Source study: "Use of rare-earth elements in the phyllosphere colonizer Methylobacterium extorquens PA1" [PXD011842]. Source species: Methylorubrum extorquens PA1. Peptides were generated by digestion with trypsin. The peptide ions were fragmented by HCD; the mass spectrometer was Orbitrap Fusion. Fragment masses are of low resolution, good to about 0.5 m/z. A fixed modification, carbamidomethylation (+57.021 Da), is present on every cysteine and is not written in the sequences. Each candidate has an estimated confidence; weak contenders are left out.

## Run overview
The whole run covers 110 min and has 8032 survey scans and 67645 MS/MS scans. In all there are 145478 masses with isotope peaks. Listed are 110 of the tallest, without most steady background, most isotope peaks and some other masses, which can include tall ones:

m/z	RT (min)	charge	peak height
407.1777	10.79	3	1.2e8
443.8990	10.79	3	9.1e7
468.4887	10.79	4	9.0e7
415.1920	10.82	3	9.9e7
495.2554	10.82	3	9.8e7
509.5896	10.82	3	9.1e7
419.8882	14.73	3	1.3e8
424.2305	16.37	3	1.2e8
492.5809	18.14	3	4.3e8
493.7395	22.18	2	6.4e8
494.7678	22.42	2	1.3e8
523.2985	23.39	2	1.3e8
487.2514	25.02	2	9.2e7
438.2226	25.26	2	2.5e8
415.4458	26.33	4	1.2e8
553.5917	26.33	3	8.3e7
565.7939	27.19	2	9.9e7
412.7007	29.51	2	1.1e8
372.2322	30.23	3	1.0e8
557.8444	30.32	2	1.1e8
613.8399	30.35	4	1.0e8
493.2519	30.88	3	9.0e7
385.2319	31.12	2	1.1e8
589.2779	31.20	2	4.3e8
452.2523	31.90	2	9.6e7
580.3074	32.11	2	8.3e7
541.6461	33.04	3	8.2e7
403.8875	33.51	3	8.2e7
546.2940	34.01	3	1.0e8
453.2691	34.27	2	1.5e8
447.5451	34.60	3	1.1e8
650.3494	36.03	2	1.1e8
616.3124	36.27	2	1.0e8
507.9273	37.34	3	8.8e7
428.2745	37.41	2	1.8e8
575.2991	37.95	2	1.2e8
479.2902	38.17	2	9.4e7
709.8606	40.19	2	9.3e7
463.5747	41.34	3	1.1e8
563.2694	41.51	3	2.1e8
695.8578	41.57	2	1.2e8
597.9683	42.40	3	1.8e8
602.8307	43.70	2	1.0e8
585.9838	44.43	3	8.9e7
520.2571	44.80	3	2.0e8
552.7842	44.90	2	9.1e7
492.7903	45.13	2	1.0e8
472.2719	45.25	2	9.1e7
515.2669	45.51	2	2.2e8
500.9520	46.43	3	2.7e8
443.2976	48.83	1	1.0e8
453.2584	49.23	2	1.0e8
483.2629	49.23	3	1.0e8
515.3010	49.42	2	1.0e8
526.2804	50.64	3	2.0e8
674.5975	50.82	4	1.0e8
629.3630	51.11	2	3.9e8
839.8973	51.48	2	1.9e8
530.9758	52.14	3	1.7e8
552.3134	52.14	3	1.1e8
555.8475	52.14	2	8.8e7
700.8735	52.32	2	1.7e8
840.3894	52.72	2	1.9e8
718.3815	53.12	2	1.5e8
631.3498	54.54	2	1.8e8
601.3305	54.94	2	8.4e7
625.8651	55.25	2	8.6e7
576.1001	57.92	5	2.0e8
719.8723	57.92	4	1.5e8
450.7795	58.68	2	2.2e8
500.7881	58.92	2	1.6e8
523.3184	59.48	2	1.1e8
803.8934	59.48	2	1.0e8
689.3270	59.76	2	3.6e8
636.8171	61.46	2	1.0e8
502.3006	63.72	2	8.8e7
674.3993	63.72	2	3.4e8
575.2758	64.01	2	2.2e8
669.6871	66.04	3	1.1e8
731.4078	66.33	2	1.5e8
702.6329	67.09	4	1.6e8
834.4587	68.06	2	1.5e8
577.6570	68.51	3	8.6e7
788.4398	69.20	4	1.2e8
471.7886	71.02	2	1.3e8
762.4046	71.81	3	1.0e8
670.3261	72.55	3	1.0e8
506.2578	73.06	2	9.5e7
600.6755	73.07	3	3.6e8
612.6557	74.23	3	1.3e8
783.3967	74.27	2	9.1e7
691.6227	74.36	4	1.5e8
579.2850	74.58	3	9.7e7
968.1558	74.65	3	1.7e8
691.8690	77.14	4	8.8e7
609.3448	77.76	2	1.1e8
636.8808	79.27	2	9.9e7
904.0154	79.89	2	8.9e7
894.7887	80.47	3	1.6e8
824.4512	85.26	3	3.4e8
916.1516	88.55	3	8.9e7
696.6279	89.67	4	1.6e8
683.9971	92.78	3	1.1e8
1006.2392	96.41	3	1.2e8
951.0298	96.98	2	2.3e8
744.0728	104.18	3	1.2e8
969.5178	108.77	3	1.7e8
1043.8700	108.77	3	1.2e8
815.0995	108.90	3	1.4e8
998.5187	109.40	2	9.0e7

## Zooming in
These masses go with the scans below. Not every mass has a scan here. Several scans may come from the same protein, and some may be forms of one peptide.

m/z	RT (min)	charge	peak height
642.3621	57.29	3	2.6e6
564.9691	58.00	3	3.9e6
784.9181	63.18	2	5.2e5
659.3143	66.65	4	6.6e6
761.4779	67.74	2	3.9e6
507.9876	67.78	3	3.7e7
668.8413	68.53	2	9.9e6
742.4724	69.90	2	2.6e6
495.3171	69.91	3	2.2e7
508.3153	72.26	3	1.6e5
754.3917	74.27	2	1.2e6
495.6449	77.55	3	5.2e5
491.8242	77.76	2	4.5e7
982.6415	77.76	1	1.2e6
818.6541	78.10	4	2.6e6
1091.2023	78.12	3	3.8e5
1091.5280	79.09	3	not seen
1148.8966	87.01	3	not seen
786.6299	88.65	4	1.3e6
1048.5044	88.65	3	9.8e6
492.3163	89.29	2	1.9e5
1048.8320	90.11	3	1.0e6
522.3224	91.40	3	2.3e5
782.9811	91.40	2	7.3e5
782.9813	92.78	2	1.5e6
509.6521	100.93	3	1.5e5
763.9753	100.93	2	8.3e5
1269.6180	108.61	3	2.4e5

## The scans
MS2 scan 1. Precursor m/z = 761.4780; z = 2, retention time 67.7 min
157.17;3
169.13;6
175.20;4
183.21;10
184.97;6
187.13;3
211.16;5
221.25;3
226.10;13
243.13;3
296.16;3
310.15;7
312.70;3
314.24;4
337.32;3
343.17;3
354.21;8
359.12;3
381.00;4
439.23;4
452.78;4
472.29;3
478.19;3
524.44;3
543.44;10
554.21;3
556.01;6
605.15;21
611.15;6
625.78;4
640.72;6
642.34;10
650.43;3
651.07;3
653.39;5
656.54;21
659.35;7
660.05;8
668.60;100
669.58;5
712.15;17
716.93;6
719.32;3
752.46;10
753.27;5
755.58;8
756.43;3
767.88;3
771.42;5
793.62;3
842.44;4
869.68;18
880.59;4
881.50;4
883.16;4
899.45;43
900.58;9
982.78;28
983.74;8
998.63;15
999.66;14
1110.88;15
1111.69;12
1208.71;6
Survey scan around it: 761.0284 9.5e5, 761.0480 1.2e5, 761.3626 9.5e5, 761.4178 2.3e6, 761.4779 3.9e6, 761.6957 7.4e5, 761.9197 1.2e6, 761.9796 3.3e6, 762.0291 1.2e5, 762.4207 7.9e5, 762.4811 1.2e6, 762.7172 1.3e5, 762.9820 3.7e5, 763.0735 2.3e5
Sequence: VSPQKLNLVAALIR (confidence 99%)
Protein: Large ribosomal subunit protein uL22 (rplV, A9W4Q6, Methylorubrum extorquens)
Interpreted peaks:
668.60	y12^2+
982.78	y9
869.68	y8
712.15	y13^2+
1110.88	y10
1111.69	y10 13C
543.44	y5
752.46	prec-H2O^2+
642.34	y6
983.74	y9 13C
755.58	y7
169.13	b2-H2O
556.01	y10^2+
653.39	b6
880.59	b8
175.20	y1
157.17	y1-H2O
756.43	y7 13C
472.29	y4
187.13	b2

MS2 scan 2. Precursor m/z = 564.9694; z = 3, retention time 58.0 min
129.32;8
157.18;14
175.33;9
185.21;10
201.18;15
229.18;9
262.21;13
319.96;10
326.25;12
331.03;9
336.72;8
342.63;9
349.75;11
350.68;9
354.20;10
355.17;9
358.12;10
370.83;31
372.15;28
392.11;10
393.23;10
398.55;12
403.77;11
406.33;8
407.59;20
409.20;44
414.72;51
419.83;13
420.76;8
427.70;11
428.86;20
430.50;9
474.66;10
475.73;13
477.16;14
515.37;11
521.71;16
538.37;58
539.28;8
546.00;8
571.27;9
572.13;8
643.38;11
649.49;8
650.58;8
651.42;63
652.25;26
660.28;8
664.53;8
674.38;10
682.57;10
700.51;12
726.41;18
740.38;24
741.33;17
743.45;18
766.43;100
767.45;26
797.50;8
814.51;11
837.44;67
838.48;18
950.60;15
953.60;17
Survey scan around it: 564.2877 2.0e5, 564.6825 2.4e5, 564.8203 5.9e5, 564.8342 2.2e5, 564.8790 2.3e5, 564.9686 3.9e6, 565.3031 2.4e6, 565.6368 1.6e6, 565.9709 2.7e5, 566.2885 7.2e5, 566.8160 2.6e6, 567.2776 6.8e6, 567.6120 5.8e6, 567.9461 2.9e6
Sequence: [Carbamyl]-GKKVDTALADLEFSR (confidence 60%) / GK[Carbamyl]KVDTALADLEFSR (confidence 20%) / anything else (confidence 20%)
These differ only in where the modification sits.
Protein: Large ribosomal subunit protein uL22 (rplV, A9W4Q6, Methylorubrum extorquens), if the peptide is right
Interpreted peaks for the leading candidate:
766.43	y6
837.44	y7
651.42	y5
538.37	y4
409.20	y3
767.45	y6 13C
652.25	y5 13C
428.86	b8^2+
838.48	y7 13C
743.45	b7
201.18	a2
950.60	y8
157.18	y1-H2O
262.21	y2
475.73	y8^2+
326.25	y5^2+
229.18	b2
539.28	y4 13C
336.72	b6^2+

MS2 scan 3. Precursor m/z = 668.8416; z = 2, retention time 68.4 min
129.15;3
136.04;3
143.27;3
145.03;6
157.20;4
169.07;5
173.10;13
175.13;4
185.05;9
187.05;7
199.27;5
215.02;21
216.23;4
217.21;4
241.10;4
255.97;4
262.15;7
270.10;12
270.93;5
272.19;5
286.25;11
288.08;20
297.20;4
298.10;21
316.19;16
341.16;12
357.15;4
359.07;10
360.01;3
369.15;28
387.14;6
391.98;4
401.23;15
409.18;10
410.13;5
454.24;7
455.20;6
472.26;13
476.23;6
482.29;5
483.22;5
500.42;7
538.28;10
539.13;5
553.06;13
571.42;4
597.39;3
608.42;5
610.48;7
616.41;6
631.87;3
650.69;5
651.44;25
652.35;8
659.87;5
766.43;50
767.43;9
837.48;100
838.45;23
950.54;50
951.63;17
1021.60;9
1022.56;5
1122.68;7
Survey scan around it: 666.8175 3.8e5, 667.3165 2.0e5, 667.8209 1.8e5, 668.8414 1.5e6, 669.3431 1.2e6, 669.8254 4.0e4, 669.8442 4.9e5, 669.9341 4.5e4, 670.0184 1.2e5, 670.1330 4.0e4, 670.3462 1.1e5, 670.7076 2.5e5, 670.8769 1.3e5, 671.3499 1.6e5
Sequence: VDTALADLEFSR (confidence 99%)
Protein: Large ribosomal subunit protein uL22 (rplV, A9W4Q6, Methylorubrum extorquens)
Interpreted peaks:
837.48	y7
950.54	y8
766.43	y6
369.15	b4-H2O
651.44	y5
838.45	y7 13C
215.02	b2
298.10	b3-H2O
288.08	a3
951.63	y8 13C
316.19	b3
472.26	a5
553.06	y10-H2O^2+
409.18	y3
538.28	y4
1021.60	y9
767.43	y6 13C
652.35	y5 13C
1122.68	y10
187.05	a2
262.15	y2
500.42	b5
387.14	b4
482.29	b5-H2O
1022.56	y9 13C
659.87	prec-H2O^2+
175.13	y1
157.20	y1-H2O
571.42	b6

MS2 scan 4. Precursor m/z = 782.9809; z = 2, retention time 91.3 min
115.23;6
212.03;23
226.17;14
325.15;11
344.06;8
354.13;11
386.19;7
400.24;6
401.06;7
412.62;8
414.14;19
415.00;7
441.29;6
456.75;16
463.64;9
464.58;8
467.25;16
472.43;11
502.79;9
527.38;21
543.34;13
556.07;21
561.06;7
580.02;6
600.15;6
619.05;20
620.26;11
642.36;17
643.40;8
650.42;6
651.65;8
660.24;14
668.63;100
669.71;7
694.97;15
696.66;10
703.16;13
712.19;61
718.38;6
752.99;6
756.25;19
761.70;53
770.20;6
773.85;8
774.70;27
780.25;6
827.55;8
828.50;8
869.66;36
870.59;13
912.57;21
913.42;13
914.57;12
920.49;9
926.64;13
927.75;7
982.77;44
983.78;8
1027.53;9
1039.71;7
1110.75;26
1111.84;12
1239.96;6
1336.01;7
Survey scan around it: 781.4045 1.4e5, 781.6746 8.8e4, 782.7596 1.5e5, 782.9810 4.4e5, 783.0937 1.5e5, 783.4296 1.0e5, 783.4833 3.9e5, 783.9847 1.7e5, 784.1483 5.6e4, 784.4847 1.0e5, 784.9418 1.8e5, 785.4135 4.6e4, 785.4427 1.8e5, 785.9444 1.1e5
Compared with scan 1, this peptide measures about 43.01 Da heavier. Shared peaks include scan 1's y5, y6, y8, y9, y10, y10^2+, y12^2+ and y13^2+. Shifted by that mass: scan 1's b6 to 696.66.
Sequence: [Carbamyl]-VSPQKLNLVAALIR (confidence 85%) / anything else (confidence 15%)
Protein: Large ribosomal subunit protein uL22 (rplV, A9W4Q6, Methylorubrum extorquens)
Interpreted peaks:
668.63	y12^2+
712.19	y13^2+
982.77	y9
869.66	y8
1110.75	y10
212.03	b2-H2O
556.07	y10^2+
642.36	y6
703.16	y13-H2O^2+
543.34	y5
870.59	y8 13C
1111.84	y10 13C
472.43	y4
696.66	b6
983.78	y9 13C
643.40	y6 13C
401.06	y3
1336.01	y12
115.23	a1

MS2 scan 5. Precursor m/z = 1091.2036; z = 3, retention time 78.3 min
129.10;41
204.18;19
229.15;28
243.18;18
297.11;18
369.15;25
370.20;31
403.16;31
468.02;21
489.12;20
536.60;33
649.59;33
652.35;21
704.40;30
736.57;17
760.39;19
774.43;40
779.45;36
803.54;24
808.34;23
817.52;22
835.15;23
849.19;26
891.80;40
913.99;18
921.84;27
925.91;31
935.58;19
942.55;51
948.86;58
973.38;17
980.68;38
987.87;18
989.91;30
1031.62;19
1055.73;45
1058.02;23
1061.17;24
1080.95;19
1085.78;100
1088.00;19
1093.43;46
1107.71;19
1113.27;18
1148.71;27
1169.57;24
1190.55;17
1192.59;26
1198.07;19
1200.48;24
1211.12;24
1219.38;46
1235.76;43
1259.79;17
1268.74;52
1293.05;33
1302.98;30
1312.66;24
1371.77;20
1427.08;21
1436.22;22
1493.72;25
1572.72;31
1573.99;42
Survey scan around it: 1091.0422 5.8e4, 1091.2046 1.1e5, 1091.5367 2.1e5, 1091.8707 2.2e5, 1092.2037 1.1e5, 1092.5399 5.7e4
Sequence: KCLESAIANAENNHDLDVDDLVVSQAFVGK (confidence 90%)
Protein: Large ribosomal subunit protein uL22 (rplV, A9W4Q6, Methylorubrum extorquens)
Interpreted peaks:
948.86	b17^2+
1268.74	b23^2+
1219.38	b22^2+
1055.73	b19^2+
1235.76	y23^2+
129.10	y1-H2O
649.59	y6
1572.72	y29^2+
704.40	b19^3+
1200.48	y22^2+
1169.57	b21^2+ or b11-H2O
817.52	y8-H2O
468.02	y9^2+
1107.71	y20^2+
204.18	y2
1113.27	b20^2+
736.57	y7
1259.79	b23-H2O^2+ or y12-H2O

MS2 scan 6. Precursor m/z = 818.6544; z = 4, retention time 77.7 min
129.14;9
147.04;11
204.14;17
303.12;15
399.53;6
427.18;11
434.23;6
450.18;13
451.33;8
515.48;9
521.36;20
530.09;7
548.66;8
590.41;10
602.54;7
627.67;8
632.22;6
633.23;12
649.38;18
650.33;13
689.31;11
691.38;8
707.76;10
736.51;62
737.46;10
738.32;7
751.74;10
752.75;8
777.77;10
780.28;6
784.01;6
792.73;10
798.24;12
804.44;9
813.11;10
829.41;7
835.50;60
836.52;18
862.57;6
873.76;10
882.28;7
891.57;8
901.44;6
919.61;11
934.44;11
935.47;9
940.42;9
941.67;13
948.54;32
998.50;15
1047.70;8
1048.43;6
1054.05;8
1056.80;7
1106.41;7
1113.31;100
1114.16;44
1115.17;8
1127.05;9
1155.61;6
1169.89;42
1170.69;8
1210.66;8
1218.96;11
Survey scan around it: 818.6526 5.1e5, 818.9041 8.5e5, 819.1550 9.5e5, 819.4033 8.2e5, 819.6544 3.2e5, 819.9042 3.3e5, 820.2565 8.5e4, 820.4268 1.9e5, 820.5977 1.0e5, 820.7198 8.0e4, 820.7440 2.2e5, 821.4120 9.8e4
Same neutral mass as scan 5, at another charge. The peaks in common include scan 5's b17^2+, b20^2+, b22^2+, y2, y6 and y7.
Sequence: KCLESAIANAENNHDLDVDDLVVSQAFVGK (confidence 99%)
Protein: Large ribosomal subunit protein uL22 (rplV, A9W4Q6, Methylorubrum extorquens)
Interpreted peaks:
1113.31	b20^2+
736.51	y7
835.50	y8
1169.89	b21^2+
948.54	b17^2+
521.36	y5
836.52	y8 13C
649.38	y6
204.14	y2
303.12	y3
450.18	y4
941.67	b26^3+
934.44	y9
689.31	b6
1218.96	b22^2+
147.04	y1
737.46	y7 13C
813.11	b22^3+
129.14	y1-H2O
1047.70	y10

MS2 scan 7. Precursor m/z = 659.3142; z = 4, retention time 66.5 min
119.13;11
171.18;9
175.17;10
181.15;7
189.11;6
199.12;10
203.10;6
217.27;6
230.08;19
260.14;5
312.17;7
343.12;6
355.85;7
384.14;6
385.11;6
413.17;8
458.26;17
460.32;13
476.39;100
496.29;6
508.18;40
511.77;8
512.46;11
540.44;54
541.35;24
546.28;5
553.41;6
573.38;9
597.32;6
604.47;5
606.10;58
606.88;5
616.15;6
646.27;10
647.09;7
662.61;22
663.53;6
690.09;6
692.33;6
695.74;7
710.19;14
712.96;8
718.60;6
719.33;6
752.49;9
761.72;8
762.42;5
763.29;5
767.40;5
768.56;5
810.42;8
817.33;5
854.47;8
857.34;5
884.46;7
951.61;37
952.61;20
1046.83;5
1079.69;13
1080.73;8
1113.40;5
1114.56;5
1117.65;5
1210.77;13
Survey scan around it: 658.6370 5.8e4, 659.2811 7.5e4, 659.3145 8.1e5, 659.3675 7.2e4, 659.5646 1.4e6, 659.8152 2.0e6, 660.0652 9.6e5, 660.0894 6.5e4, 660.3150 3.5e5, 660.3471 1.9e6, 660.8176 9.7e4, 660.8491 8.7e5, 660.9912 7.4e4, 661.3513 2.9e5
Sequence: not identified

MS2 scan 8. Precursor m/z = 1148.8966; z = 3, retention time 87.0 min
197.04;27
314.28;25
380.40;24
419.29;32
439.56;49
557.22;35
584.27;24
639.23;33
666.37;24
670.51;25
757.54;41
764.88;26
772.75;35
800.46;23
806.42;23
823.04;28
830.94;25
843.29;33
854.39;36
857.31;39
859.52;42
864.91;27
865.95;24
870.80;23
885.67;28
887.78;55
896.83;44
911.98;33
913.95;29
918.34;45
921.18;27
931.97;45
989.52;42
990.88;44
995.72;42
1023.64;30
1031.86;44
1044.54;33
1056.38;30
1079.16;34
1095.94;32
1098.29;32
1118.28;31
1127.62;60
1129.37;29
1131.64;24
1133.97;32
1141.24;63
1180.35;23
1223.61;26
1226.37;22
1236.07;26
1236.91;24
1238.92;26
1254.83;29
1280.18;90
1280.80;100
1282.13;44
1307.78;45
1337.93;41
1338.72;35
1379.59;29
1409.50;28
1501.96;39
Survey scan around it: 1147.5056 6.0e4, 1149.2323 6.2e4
Sequence: no peptide assigned

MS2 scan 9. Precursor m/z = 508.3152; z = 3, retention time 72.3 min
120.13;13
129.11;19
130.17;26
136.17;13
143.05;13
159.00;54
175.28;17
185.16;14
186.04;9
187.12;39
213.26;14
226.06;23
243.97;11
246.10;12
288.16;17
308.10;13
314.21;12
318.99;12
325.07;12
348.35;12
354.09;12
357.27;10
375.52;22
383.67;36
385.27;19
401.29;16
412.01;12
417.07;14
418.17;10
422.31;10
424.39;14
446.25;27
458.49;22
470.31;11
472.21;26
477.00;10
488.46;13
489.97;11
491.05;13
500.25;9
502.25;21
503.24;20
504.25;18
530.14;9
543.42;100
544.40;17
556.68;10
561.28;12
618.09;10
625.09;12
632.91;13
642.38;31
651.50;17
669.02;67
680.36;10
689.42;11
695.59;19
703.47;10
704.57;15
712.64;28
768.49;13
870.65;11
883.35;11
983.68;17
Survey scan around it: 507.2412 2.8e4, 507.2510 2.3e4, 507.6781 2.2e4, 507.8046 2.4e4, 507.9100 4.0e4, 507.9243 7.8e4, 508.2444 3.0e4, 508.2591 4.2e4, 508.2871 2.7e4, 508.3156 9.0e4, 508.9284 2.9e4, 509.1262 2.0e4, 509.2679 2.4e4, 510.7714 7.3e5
Relative to scan 1, this peptide measures about 0.98 Da heavier. Shared peaks include that scan's b2, y1, y4, y5, y6, y12^2+ and y13^2+.
Sequence: VSPQKLN[Deamidated]LVAALIR (confidence 98%)
Protein: Large ribosomal subunit protein uL22 (rplV, A9W4Q6, Methylorubrum extorquens)
Interpreted peaks:
543.42	y5
669.02	y12^2+
159.00	a2
187.12	b2
642.38	y6
712.64	y13^2+
472.21	y4
288.16	y2
983.68	y9
175.28	y1
544.40	y5 13C
401.29	y3
491.05	b9^2+
768.49	b7
870.65	y8
556.68	y10^2+

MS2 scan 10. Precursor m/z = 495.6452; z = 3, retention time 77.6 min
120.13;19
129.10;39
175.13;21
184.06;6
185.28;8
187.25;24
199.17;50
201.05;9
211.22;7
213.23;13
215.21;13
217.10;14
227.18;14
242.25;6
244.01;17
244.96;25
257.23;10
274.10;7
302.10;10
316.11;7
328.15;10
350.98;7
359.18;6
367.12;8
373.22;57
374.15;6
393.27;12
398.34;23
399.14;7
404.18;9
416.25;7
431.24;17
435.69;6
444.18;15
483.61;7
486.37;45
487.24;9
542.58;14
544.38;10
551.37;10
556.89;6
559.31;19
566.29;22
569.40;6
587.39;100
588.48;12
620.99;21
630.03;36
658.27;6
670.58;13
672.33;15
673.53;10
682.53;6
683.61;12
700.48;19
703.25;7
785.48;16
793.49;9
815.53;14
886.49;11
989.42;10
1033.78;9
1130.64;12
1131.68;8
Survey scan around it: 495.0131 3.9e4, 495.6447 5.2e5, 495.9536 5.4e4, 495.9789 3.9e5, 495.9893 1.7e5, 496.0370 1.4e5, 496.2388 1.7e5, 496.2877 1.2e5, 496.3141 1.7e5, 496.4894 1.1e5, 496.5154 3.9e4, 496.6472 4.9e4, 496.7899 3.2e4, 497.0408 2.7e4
Sequence: ILKPFAN[Deamidated]LTIVVR (confidence 99%)
Protein: Large ribosomal subunit protein uL22 (rplV, A9W4Q6, Methylorubrum extorquens)
Interpreted peaks:
587.39	y5
373.22	y3
199.17	a2
486.37	y4
630.03	y11^2+
187.25	y3^2+
566.29	y10^2+
175.13	y1
620.99	y11-H2O^2+
120.13	imm(F)
700.48	y6
785.48	b7
444.18	y8^2+
227.18	b2
815.53	y7
670.58	b6
1130.64	y10
588.48	y5 13C
393.27	b7^2+
886.49	y8
487.24	y4 13C
1131.68	y10 13C
274.10	y2
350.98	y6^2+
374.15	y3 13C
682.53	y6-H2O
569.40	y5-H2O

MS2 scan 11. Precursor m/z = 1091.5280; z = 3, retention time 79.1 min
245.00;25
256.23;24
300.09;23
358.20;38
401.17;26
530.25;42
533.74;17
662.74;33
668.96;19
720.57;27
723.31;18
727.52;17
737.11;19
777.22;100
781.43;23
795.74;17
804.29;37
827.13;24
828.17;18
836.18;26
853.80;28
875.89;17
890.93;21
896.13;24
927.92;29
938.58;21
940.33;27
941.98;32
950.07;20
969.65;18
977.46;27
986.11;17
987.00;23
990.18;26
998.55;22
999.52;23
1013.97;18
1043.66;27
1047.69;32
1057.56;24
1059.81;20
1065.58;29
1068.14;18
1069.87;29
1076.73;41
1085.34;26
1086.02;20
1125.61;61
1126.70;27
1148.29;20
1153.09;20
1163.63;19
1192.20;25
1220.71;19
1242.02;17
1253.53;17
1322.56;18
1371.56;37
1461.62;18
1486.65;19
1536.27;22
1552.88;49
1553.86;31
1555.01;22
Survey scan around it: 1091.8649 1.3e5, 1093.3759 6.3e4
Sequence: no reliable match

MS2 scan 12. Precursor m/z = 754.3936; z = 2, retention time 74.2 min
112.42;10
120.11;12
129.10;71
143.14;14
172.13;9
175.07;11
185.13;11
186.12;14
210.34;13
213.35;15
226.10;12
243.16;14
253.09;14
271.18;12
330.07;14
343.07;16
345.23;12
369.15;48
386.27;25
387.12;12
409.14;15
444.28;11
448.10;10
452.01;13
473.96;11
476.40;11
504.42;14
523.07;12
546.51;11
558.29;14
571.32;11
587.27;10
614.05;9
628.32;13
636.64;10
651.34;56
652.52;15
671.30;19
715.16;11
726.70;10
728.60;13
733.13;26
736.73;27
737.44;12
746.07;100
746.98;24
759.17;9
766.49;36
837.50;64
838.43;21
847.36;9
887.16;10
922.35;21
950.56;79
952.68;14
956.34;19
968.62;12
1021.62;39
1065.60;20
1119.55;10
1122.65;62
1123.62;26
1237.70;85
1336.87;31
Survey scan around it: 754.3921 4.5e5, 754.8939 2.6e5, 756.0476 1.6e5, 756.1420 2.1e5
Compared with scan 3, the neutral mass is about 171.10 Da heavier. The peaks in common include that scan's y1, y3, y5, y6, y7, y8, y9 and y10. Moved by the same mass: scan 3's b2 to 386.27 (b3 here), b4 to 558.29 (b5 here), b5 to 671.30 (b6 here).
Sequence: [Carbamyl]-KVDTALADLEFSR (confidence 75%) / K[Carbamyl]VDTALADLEFSR (confidence 5%) / anything else (confidence 20%)
These differ only in where the modification sits.
Protein: Large ribosomal subunit protein uL22 (rplV, A9W4Q6, Methylorubrum extorquens), if the peptide is right
Interpreted peaks for the leading candidate:
1237.70	y11
950.56	y8
837.50	y7
1122.65	y10
651.34	y5
369.15	b3-NH3
1021.62	y9
766.49	y6
1336.87	y12
1123.62	y10 13C
386.27	b3
838.43	y7 13C
671.30	b6
409.14	y3
652.52	y5 13C
243.16	a2
558.29	b5
271.18	b2
120.11	imm(F)
175.07	y1
172.13	b1

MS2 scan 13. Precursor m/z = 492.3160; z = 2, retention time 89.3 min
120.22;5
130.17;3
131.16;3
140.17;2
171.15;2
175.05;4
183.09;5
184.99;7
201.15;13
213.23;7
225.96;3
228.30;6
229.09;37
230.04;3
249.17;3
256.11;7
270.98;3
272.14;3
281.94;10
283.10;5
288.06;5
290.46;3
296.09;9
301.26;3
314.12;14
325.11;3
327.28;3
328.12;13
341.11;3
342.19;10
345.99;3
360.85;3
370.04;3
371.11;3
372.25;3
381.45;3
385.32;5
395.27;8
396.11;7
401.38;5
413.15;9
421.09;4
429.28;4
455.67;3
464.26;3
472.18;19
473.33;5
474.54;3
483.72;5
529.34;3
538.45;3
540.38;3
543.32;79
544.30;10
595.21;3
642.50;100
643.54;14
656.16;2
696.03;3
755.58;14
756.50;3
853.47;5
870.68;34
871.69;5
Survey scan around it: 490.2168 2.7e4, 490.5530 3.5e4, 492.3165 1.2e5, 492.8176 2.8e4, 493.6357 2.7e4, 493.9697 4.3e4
Against scan 9, this peptide measures about 539.31 Da lighter. The peaks in common include that scan's y1, y2, y3, y4, y5, y6 and y8. Shifted by that mass: scan 9's b7 to 229.09 (b2 here).
Sequence: LN[Deamidated]LVAALIR (confidence 99%)
Protein: Large ribosomal subunit protein uL22 (rplV, A9W4Q6, Methylorubrum extorquens)
Interpreted peaks:
642.50	y6
543.32	y5
229.09	b2
870.68	y8
472.18	y4
314.12	a3
755.58	y7
643.54	y6 13C
201.15	a2
342.19	b3
544.30	y5 13C
288.06	y2
401.38	y3
853.47	y8-NH3
473.33	y4 13C
871.69	y8 13C
175.05	y1
325.11	b3-NH3
756.50	y7 13C

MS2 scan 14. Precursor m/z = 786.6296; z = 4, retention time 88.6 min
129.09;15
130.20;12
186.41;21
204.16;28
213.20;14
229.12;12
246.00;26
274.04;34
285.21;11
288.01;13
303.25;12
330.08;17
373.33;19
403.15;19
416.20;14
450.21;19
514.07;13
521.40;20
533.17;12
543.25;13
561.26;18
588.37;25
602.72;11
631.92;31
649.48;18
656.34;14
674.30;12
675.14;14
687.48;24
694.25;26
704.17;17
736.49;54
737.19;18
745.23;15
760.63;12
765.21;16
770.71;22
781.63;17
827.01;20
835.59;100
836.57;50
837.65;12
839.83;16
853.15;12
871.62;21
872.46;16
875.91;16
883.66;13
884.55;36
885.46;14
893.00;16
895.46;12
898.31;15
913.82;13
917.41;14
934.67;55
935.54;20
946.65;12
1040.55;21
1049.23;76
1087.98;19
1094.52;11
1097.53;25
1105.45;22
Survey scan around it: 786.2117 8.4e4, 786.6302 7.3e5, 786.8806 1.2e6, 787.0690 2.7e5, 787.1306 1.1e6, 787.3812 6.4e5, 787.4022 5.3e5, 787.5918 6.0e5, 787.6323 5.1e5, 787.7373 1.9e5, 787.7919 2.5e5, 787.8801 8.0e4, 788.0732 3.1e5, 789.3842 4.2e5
Against scan 6, the neutral mass is about 128.10 Da lighter. The peaks in common include scan 6's y2, y3, y4, y5, y6, y7, y8 and y9. Shifted by that mass, divided by the ion's charge: scan 6's b6 to 561.26 (b5 here), b17^2+ to 884.55 (b16^2+ here), b20^2+ to 1049.23 (b19^2+ here), b21^2+ to 1105.45 (b20^2+ here).
Sequence: CLESAIANAENNHDLDVDDLVVSQAFVGK (confidence 99%)
Protein: Large ribosomal subunit protein uL22 (rplV, A9W4Q6, Methylorubrum extorquens)
Interpreted peaks:
835.59	y8
1049.23	b19^2+
934.67	y9
736.49	y7
836.57	y8 13C
884.55	b16^2+
274.04	b2
204.16	y2
1105.45	b20^2+
770.71	b14^2+
935.54	y9 13C
827.01	b15^2+
521.40	y5
450.21	y4
403.15	b3
561.26	b5
649.48	y6
656.34	b6-H2O
543.25	b5-H2O
674.30	b6
303.25	y3
285.21	y3-H2O

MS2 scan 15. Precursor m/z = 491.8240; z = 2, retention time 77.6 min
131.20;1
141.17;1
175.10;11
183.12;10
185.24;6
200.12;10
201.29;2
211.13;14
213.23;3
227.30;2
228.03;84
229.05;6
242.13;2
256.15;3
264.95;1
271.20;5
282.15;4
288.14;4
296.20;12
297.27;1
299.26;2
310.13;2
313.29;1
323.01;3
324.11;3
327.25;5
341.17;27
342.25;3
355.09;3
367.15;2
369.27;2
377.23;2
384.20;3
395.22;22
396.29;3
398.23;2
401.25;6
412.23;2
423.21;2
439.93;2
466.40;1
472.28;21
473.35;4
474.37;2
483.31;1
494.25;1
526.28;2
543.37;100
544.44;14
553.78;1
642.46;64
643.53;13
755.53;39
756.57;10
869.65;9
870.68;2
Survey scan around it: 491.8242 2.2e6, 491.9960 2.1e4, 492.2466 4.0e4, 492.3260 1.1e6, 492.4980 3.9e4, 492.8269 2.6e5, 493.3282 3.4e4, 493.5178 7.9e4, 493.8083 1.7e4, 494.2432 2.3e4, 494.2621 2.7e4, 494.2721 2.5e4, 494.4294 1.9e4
Against scan 13, the neutral mass is about 0.98 Da lighter. Shared peaks include scan 13's y1, y2, y3, y4, y5, y6 and y7.
Sequence: LNLVAALIR (confidence 99%)
Protein: Large ribosomal subunit protein uL22 (rplV, A9W4Q6, Methylorubrum extorquens)
Interpreted peaks:
543.37	y5
228.03	b2
642.46	y6
755.53	y7
341.17	b3
472.28	y4
211.13	b2-NH3
544.44	y5 13C
643.53	y6 13C
175.10	y1
200.12	a2
756.57	y7 13C
869.65	y8
401.25	y3
271.20	y2-NH3
288.14	y2
473.35	y4 13C
324.11	b3-NH3
384.20	y3-NH3
412.23	a4
870.68	y8 13C

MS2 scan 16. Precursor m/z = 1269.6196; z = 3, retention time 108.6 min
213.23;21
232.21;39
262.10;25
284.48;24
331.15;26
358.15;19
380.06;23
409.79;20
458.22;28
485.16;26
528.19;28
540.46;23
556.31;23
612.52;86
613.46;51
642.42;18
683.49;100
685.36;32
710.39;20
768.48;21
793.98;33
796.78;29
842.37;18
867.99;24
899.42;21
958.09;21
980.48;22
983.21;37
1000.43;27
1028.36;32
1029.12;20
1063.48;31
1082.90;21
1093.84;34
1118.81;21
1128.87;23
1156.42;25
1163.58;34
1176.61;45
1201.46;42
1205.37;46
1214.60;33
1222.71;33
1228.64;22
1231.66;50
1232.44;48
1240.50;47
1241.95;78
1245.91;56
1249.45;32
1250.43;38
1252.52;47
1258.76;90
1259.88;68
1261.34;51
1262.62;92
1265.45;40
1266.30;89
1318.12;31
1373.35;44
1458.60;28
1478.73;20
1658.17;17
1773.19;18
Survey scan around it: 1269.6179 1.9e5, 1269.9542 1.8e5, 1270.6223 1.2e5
Sequence: FLHGAQGGAEGGEWPDLSDEALAASVEEWLAPAIVGR isolated at M+1 (confidence 80%) / FLHGAQ[Deamidated]GGAEGGEWPDLSDEALAASVEEWLAPAIVGR (confidence 10%)
A deamidated peptide is hard to tell from a heavier isotope of the unmodified one.
Protein: Helicase, ATP-dependent (hrpB, A0A2N9AK80, Methylorubrum extorquens)
Interpreted peaks for the leading candidate:
683.49	y7
612.52	y6
1240.50	y11
1205.37	y23^2+
232.21	y2
485.16	b10^2+
331.15	y3
1156.42	y22^2+
556.31	y10^2+
768.48	b8
1773.19	y35^2+

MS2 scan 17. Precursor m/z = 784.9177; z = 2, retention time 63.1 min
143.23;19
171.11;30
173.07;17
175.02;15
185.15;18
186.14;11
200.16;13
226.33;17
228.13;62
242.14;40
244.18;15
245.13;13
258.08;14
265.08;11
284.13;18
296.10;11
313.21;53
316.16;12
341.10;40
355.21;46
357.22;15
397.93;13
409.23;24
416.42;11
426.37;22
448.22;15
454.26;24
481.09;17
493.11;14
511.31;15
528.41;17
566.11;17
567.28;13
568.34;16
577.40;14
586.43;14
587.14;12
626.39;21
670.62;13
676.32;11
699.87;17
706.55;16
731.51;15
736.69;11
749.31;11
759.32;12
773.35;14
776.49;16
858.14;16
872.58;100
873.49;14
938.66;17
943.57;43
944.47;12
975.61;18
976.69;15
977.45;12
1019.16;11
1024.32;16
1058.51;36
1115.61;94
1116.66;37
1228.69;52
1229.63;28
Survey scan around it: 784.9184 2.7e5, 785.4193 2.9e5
Sequence: VAGLLGDAPVVESEGR (confidence 99%)
Protein: Helicase, ATP-dependent (hrpB, A0A2N9AK80, Methylorubrum extorquens)
Interpreted peaks:
872.58	y8
1115.61	y11
228.13	b3
313.21	a4
1228.69	y12
943.57	y9
341.10	b4
1116.66	y11 13C
1058.51	y10
171.11	b2
1229.63	y12 13C
454.26	b5
426.37	a5
626.39	b7
143.23	a2
699.87	y14^2+
511.31	b6
175.02	y1
448.22	y4
577.40	y5
873.49	y8 13C
200.16	a3
944.47	y9 13C
676.32	y6

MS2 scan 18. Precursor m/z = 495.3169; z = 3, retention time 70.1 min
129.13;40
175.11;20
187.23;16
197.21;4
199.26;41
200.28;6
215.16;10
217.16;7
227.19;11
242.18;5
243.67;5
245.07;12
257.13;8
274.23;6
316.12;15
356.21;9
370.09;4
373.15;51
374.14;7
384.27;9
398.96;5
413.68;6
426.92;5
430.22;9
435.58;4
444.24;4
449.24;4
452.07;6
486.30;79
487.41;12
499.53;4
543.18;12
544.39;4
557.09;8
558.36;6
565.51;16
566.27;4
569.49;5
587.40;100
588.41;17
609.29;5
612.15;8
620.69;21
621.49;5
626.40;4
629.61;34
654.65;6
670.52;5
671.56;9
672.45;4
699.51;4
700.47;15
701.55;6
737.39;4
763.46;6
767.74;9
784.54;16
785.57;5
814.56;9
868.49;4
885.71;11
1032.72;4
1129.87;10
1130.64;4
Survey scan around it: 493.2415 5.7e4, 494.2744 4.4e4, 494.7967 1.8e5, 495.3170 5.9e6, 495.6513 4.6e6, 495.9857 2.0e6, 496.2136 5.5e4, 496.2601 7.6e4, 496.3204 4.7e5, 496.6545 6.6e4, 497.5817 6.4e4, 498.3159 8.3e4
Against scan 10, this peptide measures about 0.98 Da lighter. The peaks in common include that scan's y1, y2, y3, y3^2+, y4, y5, y6 and y11^2+.
Sequence: ILKPFANLTIVVR (confidence 99%)
Protein: Large ribosomal subunit protein uL22 (rplV, A9W4Q6, Methylorubrum extorquens)
Interpreted peaks:
587.40	y5
486.30	y4
373.15	y3
199.26	a2
629.61	y11^2+
175.11	y1
588.41	y5 13C
784.54	b7
187.23	y3^2+
565.51	y10^2+
700.47	y6
487.41	y4 13C
885.71	y8
227.19	b2
1129.87	y10
356.21	y3-NH3
814.56	y7
257.13	y2-NH3
374.14	y3 13C
274.23	y2
701.55	y6 13C
243.67	y4^2+
785.57	b7 13C
670.52	b6
1032.72	y9
449.24	b8^2+

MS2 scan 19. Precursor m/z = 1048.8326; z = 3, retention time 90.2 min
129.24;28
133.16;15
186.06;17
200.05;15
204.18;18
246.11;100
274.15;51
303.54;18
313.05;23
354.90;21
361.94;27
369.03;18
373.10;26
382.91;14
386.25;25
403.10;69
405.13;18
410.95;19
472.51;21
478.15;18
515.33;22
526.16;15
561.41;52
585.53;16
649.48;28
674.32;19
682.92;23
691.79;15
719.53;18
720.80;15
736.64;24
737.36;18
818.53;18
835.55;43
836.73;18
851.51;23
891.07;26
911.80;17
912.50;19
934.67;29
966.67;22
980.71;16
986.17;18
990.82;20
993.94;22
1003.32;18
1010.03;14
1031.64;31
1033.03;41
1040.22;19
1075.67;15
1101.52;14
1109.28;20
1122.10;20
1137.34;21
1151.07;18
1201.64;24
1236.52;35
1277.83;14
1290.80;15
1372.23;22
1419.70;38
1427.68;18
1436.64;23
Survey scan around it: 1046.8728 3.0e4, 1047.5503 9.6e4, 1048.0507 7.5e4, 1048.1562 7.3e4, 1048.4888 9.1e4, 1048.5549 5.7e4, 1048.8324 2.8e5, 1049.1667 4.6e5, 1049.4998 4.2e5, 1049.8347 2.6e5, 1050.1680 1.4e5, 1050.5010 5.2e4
Sequence: CLESAIANAEN[Deamidated]NHDLDVDDLVVSQAFVGK (confidence 40%) / CLESAIANAENN[Deamidated]HDLDVDDLVVSQAFVGK (confidence 25%) / CLESAIAN[Deamidated]AENNHDLDVDDLVVSQAFVGK (confidence 20%) / anything else (confidence 15%)
These differ only in where the modification sits.
Protein: Large ribosomal subunit protein uL22 (rplV, A9W4Q6, Methylorubrum extorquens)
Interpreted peaks for the leading candidate:
246.11	a2
403.10	b3
561.41	b5
274.15	b2
835.55	y8
1236.52	y23^2+
1031.64	a10
934.67	y9 or b17^2+
129.24	y1-H2O
649.48	y6
736.64	y7
1436.64	y27^2+
674.32	b6
912.50	b9-H2O
836.73	y8 13C
369.03	y7^2+
303.54	y3
719.53	y7-NH3
986.17	y18^2+
204.18	y2
133.16	a1
1277.83	y12

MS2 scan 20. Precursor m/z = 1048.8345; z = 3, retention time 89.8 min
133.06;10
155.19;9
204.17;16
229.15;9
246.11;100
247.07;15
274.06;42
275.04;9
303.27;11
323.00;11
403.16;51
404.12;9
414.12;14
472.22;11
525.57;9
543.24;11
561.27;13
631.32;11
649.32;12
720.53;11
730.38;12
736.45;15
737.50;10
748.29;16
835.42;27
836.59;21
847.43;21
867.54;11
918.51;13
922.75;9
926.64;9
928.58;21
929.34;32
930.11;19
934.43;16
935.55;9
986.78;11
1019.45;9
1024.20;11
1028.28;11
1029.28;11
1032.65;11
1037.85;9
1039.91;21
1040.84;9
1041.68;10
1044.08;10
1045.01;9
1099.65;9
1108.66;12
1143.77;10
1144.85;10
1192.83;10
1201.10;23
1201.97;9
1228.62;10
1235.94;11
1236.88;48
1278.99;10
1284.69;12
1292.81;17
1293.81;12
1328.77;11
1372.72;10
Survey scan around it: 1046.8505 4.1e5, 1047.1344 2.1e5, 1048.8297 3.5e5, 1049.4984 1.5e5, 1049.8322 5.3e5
Sequence: CLESAIANAENN[Deamidated]HDLDVDDLVVSQAFVGK (confidence 45%) / CLESAIANAEN[Deamidated]NHDLDVDDLVVSQAFVGK (confidence 20%) / anything else (confidence 35%)
These differ only in where the modification sits.
Protein: Large ribosomal subunit protein uL22 (rplV, A9W4Q6, Methylorubrum extorquens), if the peptide is right
Interpreted peaks for the leading candidate:
246.11	a2
403.16	b3
274.06	b2
929.34	y17^2+
835.42	y8
1292.81	y24^2+
934.43	y9 or b17^2+
204.17	y2
736.45	y7
561.27	b5
649.32	y6
986.78	y18^2+
543.24	b5-H2O
303.27	y3
631.32	y6-H2O
472.22	b4-H2O
1235.94	y23^2+
133.06	a1
1143.77	y21^2+
404.12	b3 13C

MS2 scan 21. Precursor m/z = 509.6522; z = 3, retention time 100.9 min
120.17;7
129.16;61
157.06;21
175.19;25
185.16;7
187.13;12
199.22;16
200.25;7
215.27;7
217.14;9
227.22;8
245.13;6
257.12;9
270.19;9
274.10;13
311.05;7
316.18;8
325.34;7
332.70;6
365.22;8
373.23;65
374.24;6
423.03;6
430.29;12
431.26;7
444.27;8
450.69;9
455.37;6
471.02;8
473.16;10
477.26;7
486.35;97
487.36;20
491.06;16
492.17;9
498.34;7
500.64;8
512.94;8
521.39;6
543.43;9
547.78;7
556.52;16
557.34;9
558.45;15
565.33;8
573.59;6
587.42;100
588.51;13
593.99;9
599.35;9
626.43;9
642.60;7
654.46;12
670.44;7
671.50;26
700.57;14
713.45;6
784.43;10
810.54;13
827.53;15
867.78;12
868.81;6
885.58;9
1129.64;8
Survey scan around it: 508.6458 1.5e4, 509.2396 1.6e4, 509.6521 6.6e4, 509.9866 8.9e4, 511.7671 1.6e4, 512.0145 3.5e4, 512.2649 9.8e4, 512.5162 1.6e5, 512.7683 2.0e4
Compared with scan 18, the neutral mass is about 43.01 Da heavier. Shared peaks include scan 18's y3, y3^2+, y4, y5, y6, y8, y10 and y10^2+. Moved by the same mass, divided by the ion's charge: scan 18's b2 to 270.19, b6 to 713.45, b7 to 827.53, b8^2+ to 471.02.
Sequence: [Carbamyl]-ILKPFANLTIVVR (confidence 85%) / anything else (confidence 15%)
Protein: Large ribosomal subunit protein uL22 (rplV, A9W4Q6, Methylorubrum extorquens)
Interpreted peaks:
587.42	y5
486.35	y4
373.23	y3
129.16	a1
175.19	y1
157.06	b1 or y1-H2O
487.36	y4 13C
556.52	y10-H2O^2+
827.53	b7
700.57	y6
274.10	y2
588.51	y5 13C
187.13	y3^2+
885.58	y8
257.12	y2-NH3
270.19	b2
565.33	y10^2+
1129.64	y10
471.02	b8^2+
120.17	imm(F)
477.26	b4-H2O
713.45	b6
521.39	b9^2+
374.24	y3 13C

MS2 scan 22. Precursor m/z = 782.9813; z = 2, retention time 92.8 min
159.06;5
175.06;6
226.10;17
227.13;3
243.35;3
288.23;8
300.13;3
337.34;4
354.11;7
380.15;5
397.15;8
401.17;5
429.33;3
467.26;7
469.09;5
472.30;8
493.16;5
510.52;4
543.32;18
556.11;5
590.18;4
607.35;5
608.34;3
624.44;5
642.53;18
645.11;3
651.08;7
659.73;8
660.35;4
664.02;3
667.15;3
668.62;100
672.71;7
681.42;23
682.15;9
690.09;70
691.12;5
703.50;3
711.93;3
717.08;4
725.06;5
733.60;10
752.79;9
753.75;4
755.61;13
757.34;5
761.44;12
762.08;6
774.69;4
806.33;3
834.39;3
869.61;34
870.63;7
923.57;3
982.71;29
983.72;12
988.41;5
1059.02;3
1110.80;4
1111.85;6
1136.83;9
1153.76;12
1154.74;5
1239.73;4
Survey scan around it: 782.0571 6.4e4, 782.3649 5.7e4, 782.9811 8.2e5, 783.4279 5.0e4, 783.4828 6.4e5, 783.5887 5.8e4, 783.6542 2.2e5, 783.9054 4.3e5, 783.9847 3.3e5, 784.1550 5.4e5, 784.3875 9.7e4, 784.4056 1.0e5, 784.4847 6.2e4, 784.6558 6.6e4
Same precursor as scan 4. Recurring here: that scan's y4, y5, y6, y8, y9, y10, y10^2+ and y12^2+.
Sequence: [Carbamyl]-VSPQKLNLVAALIR (confidence 75%) / VSPQK[Carbamyl]LNLVAALIR (confidence 15%)
These differ only in where the modification sits.
Protein: Large ribosomal subunit protein uL22 (rplV, A9W4Q6, Methylorubrum extorquens)
Interpreted peaks for the leading candidate:
668.62	y12^2+
869.61	y8
982.71	y9
642.53	y6
543.32	y5
755.61	y7
983.72	y9 13C
472.30	y4
288.23	y2
870.63	y8 13C
175.06	y1
556.11	y10^2+
624.44	y6-H2O
1110.80	y10
923.57	b8

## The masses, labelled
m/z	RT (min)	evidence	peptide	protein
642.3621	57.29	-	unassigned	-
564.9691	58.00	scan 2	[Carbamyl]-GKKVDTALADLEFSR (uncertain)	rplV, if the peptide is right
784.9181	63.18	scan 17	VAGLLGDAPVVESEGR	hrpB
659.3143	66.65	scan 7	unassigned	-
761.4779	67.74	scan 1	VSPQKLNLVAALIR	rplV
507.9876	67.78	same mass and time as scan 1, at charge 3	VSPQKLNLVAALIR	rplV
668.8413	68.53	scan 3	VDTALADLEFSR	rplV
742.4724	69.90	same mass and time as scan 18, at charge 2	ILKPFANLTIVVR	rplV
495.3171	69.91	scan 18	ILKPFANLTIVVR	rplV
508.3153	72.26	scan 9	VSPQKLN[Deamidated]LVAALIR	rplV
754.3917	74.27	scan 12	[Carbamyl]-KVDTALADLEFSR (uncertain)	rplV, if the peptide is right
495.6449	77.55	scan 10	ILKPFAN[Deamidated]LTIVVR	rplV
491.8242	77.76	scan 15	LNLVAALIR	rplV
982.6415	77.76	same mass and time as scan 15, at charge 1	LNLVAALIR	rplV
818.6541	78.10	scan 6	KCLESAIANAENNHDLDVDDLVVSQAFVGK	rplV
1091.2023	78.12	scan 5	KCLESAIANAENNHDLDVDDLVVSQAFVGK	rplV
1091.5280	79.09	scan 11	unassigned	-
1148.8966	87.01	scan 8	unassigned	-
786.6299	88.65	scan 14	CLESAIANAENNHDLDVDDLVVSQAFVGK	rplV
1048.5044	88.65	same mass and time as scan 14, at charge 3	CLESAIANAENNHDLDVDDLVVSQAFVGK	rplV
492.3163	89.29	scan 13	LN[Deamidated]LVAALIR	rplV
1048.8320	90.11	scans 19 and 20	CLESAIANAENN[Deamidated]HDLDVDDLVVSQAFVGK (only a guess)	rplV, if the peptide is right
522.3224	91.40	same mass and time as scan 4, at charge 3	[Carbamyl]-VSPQKLNLVAALIR	rplV
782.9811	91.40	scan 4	[Carbamyl]-VSPQKLNLVAALIR	rplV
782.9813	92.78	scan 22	[Carbamyl]-VSPQKLNLVAALIR (site uncertain)	rplV
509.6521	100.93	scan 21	[Carbamyl]-ILKPFANLTIVVR	rplV
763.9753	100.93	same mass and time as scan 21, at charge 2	[Carbamyl]-ILKPFANLTIVVR	rplV
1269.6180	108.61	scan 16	FLHGAQGGAEGGEWPDLSDEALAASVEEWLAPAIVGR isolated at M+1 (uncertain)	hrpB

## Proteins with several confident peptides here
- Scans 1, 3, 4, 5, 6, 9, 10, 13, 14, 15, 18, 19, 21 and 22: 6 peptides of Large ribosomal subunit protein uL22 (rplV, A9W4Q6, Methylorubrum extorquens). These scans cover residues 24-37, 41-52, 61-90 and 108-120 of its 127 residues. Scans 2, 12 and 20 may belong here too.
- Scans 16 and 17: 2 peptides of Helicase, ATP-dependent (hrpB, A0A2N9AK80, Methylorubrum extorquens). These scans cover residues 190-205 and 676-712 of its 845 residues.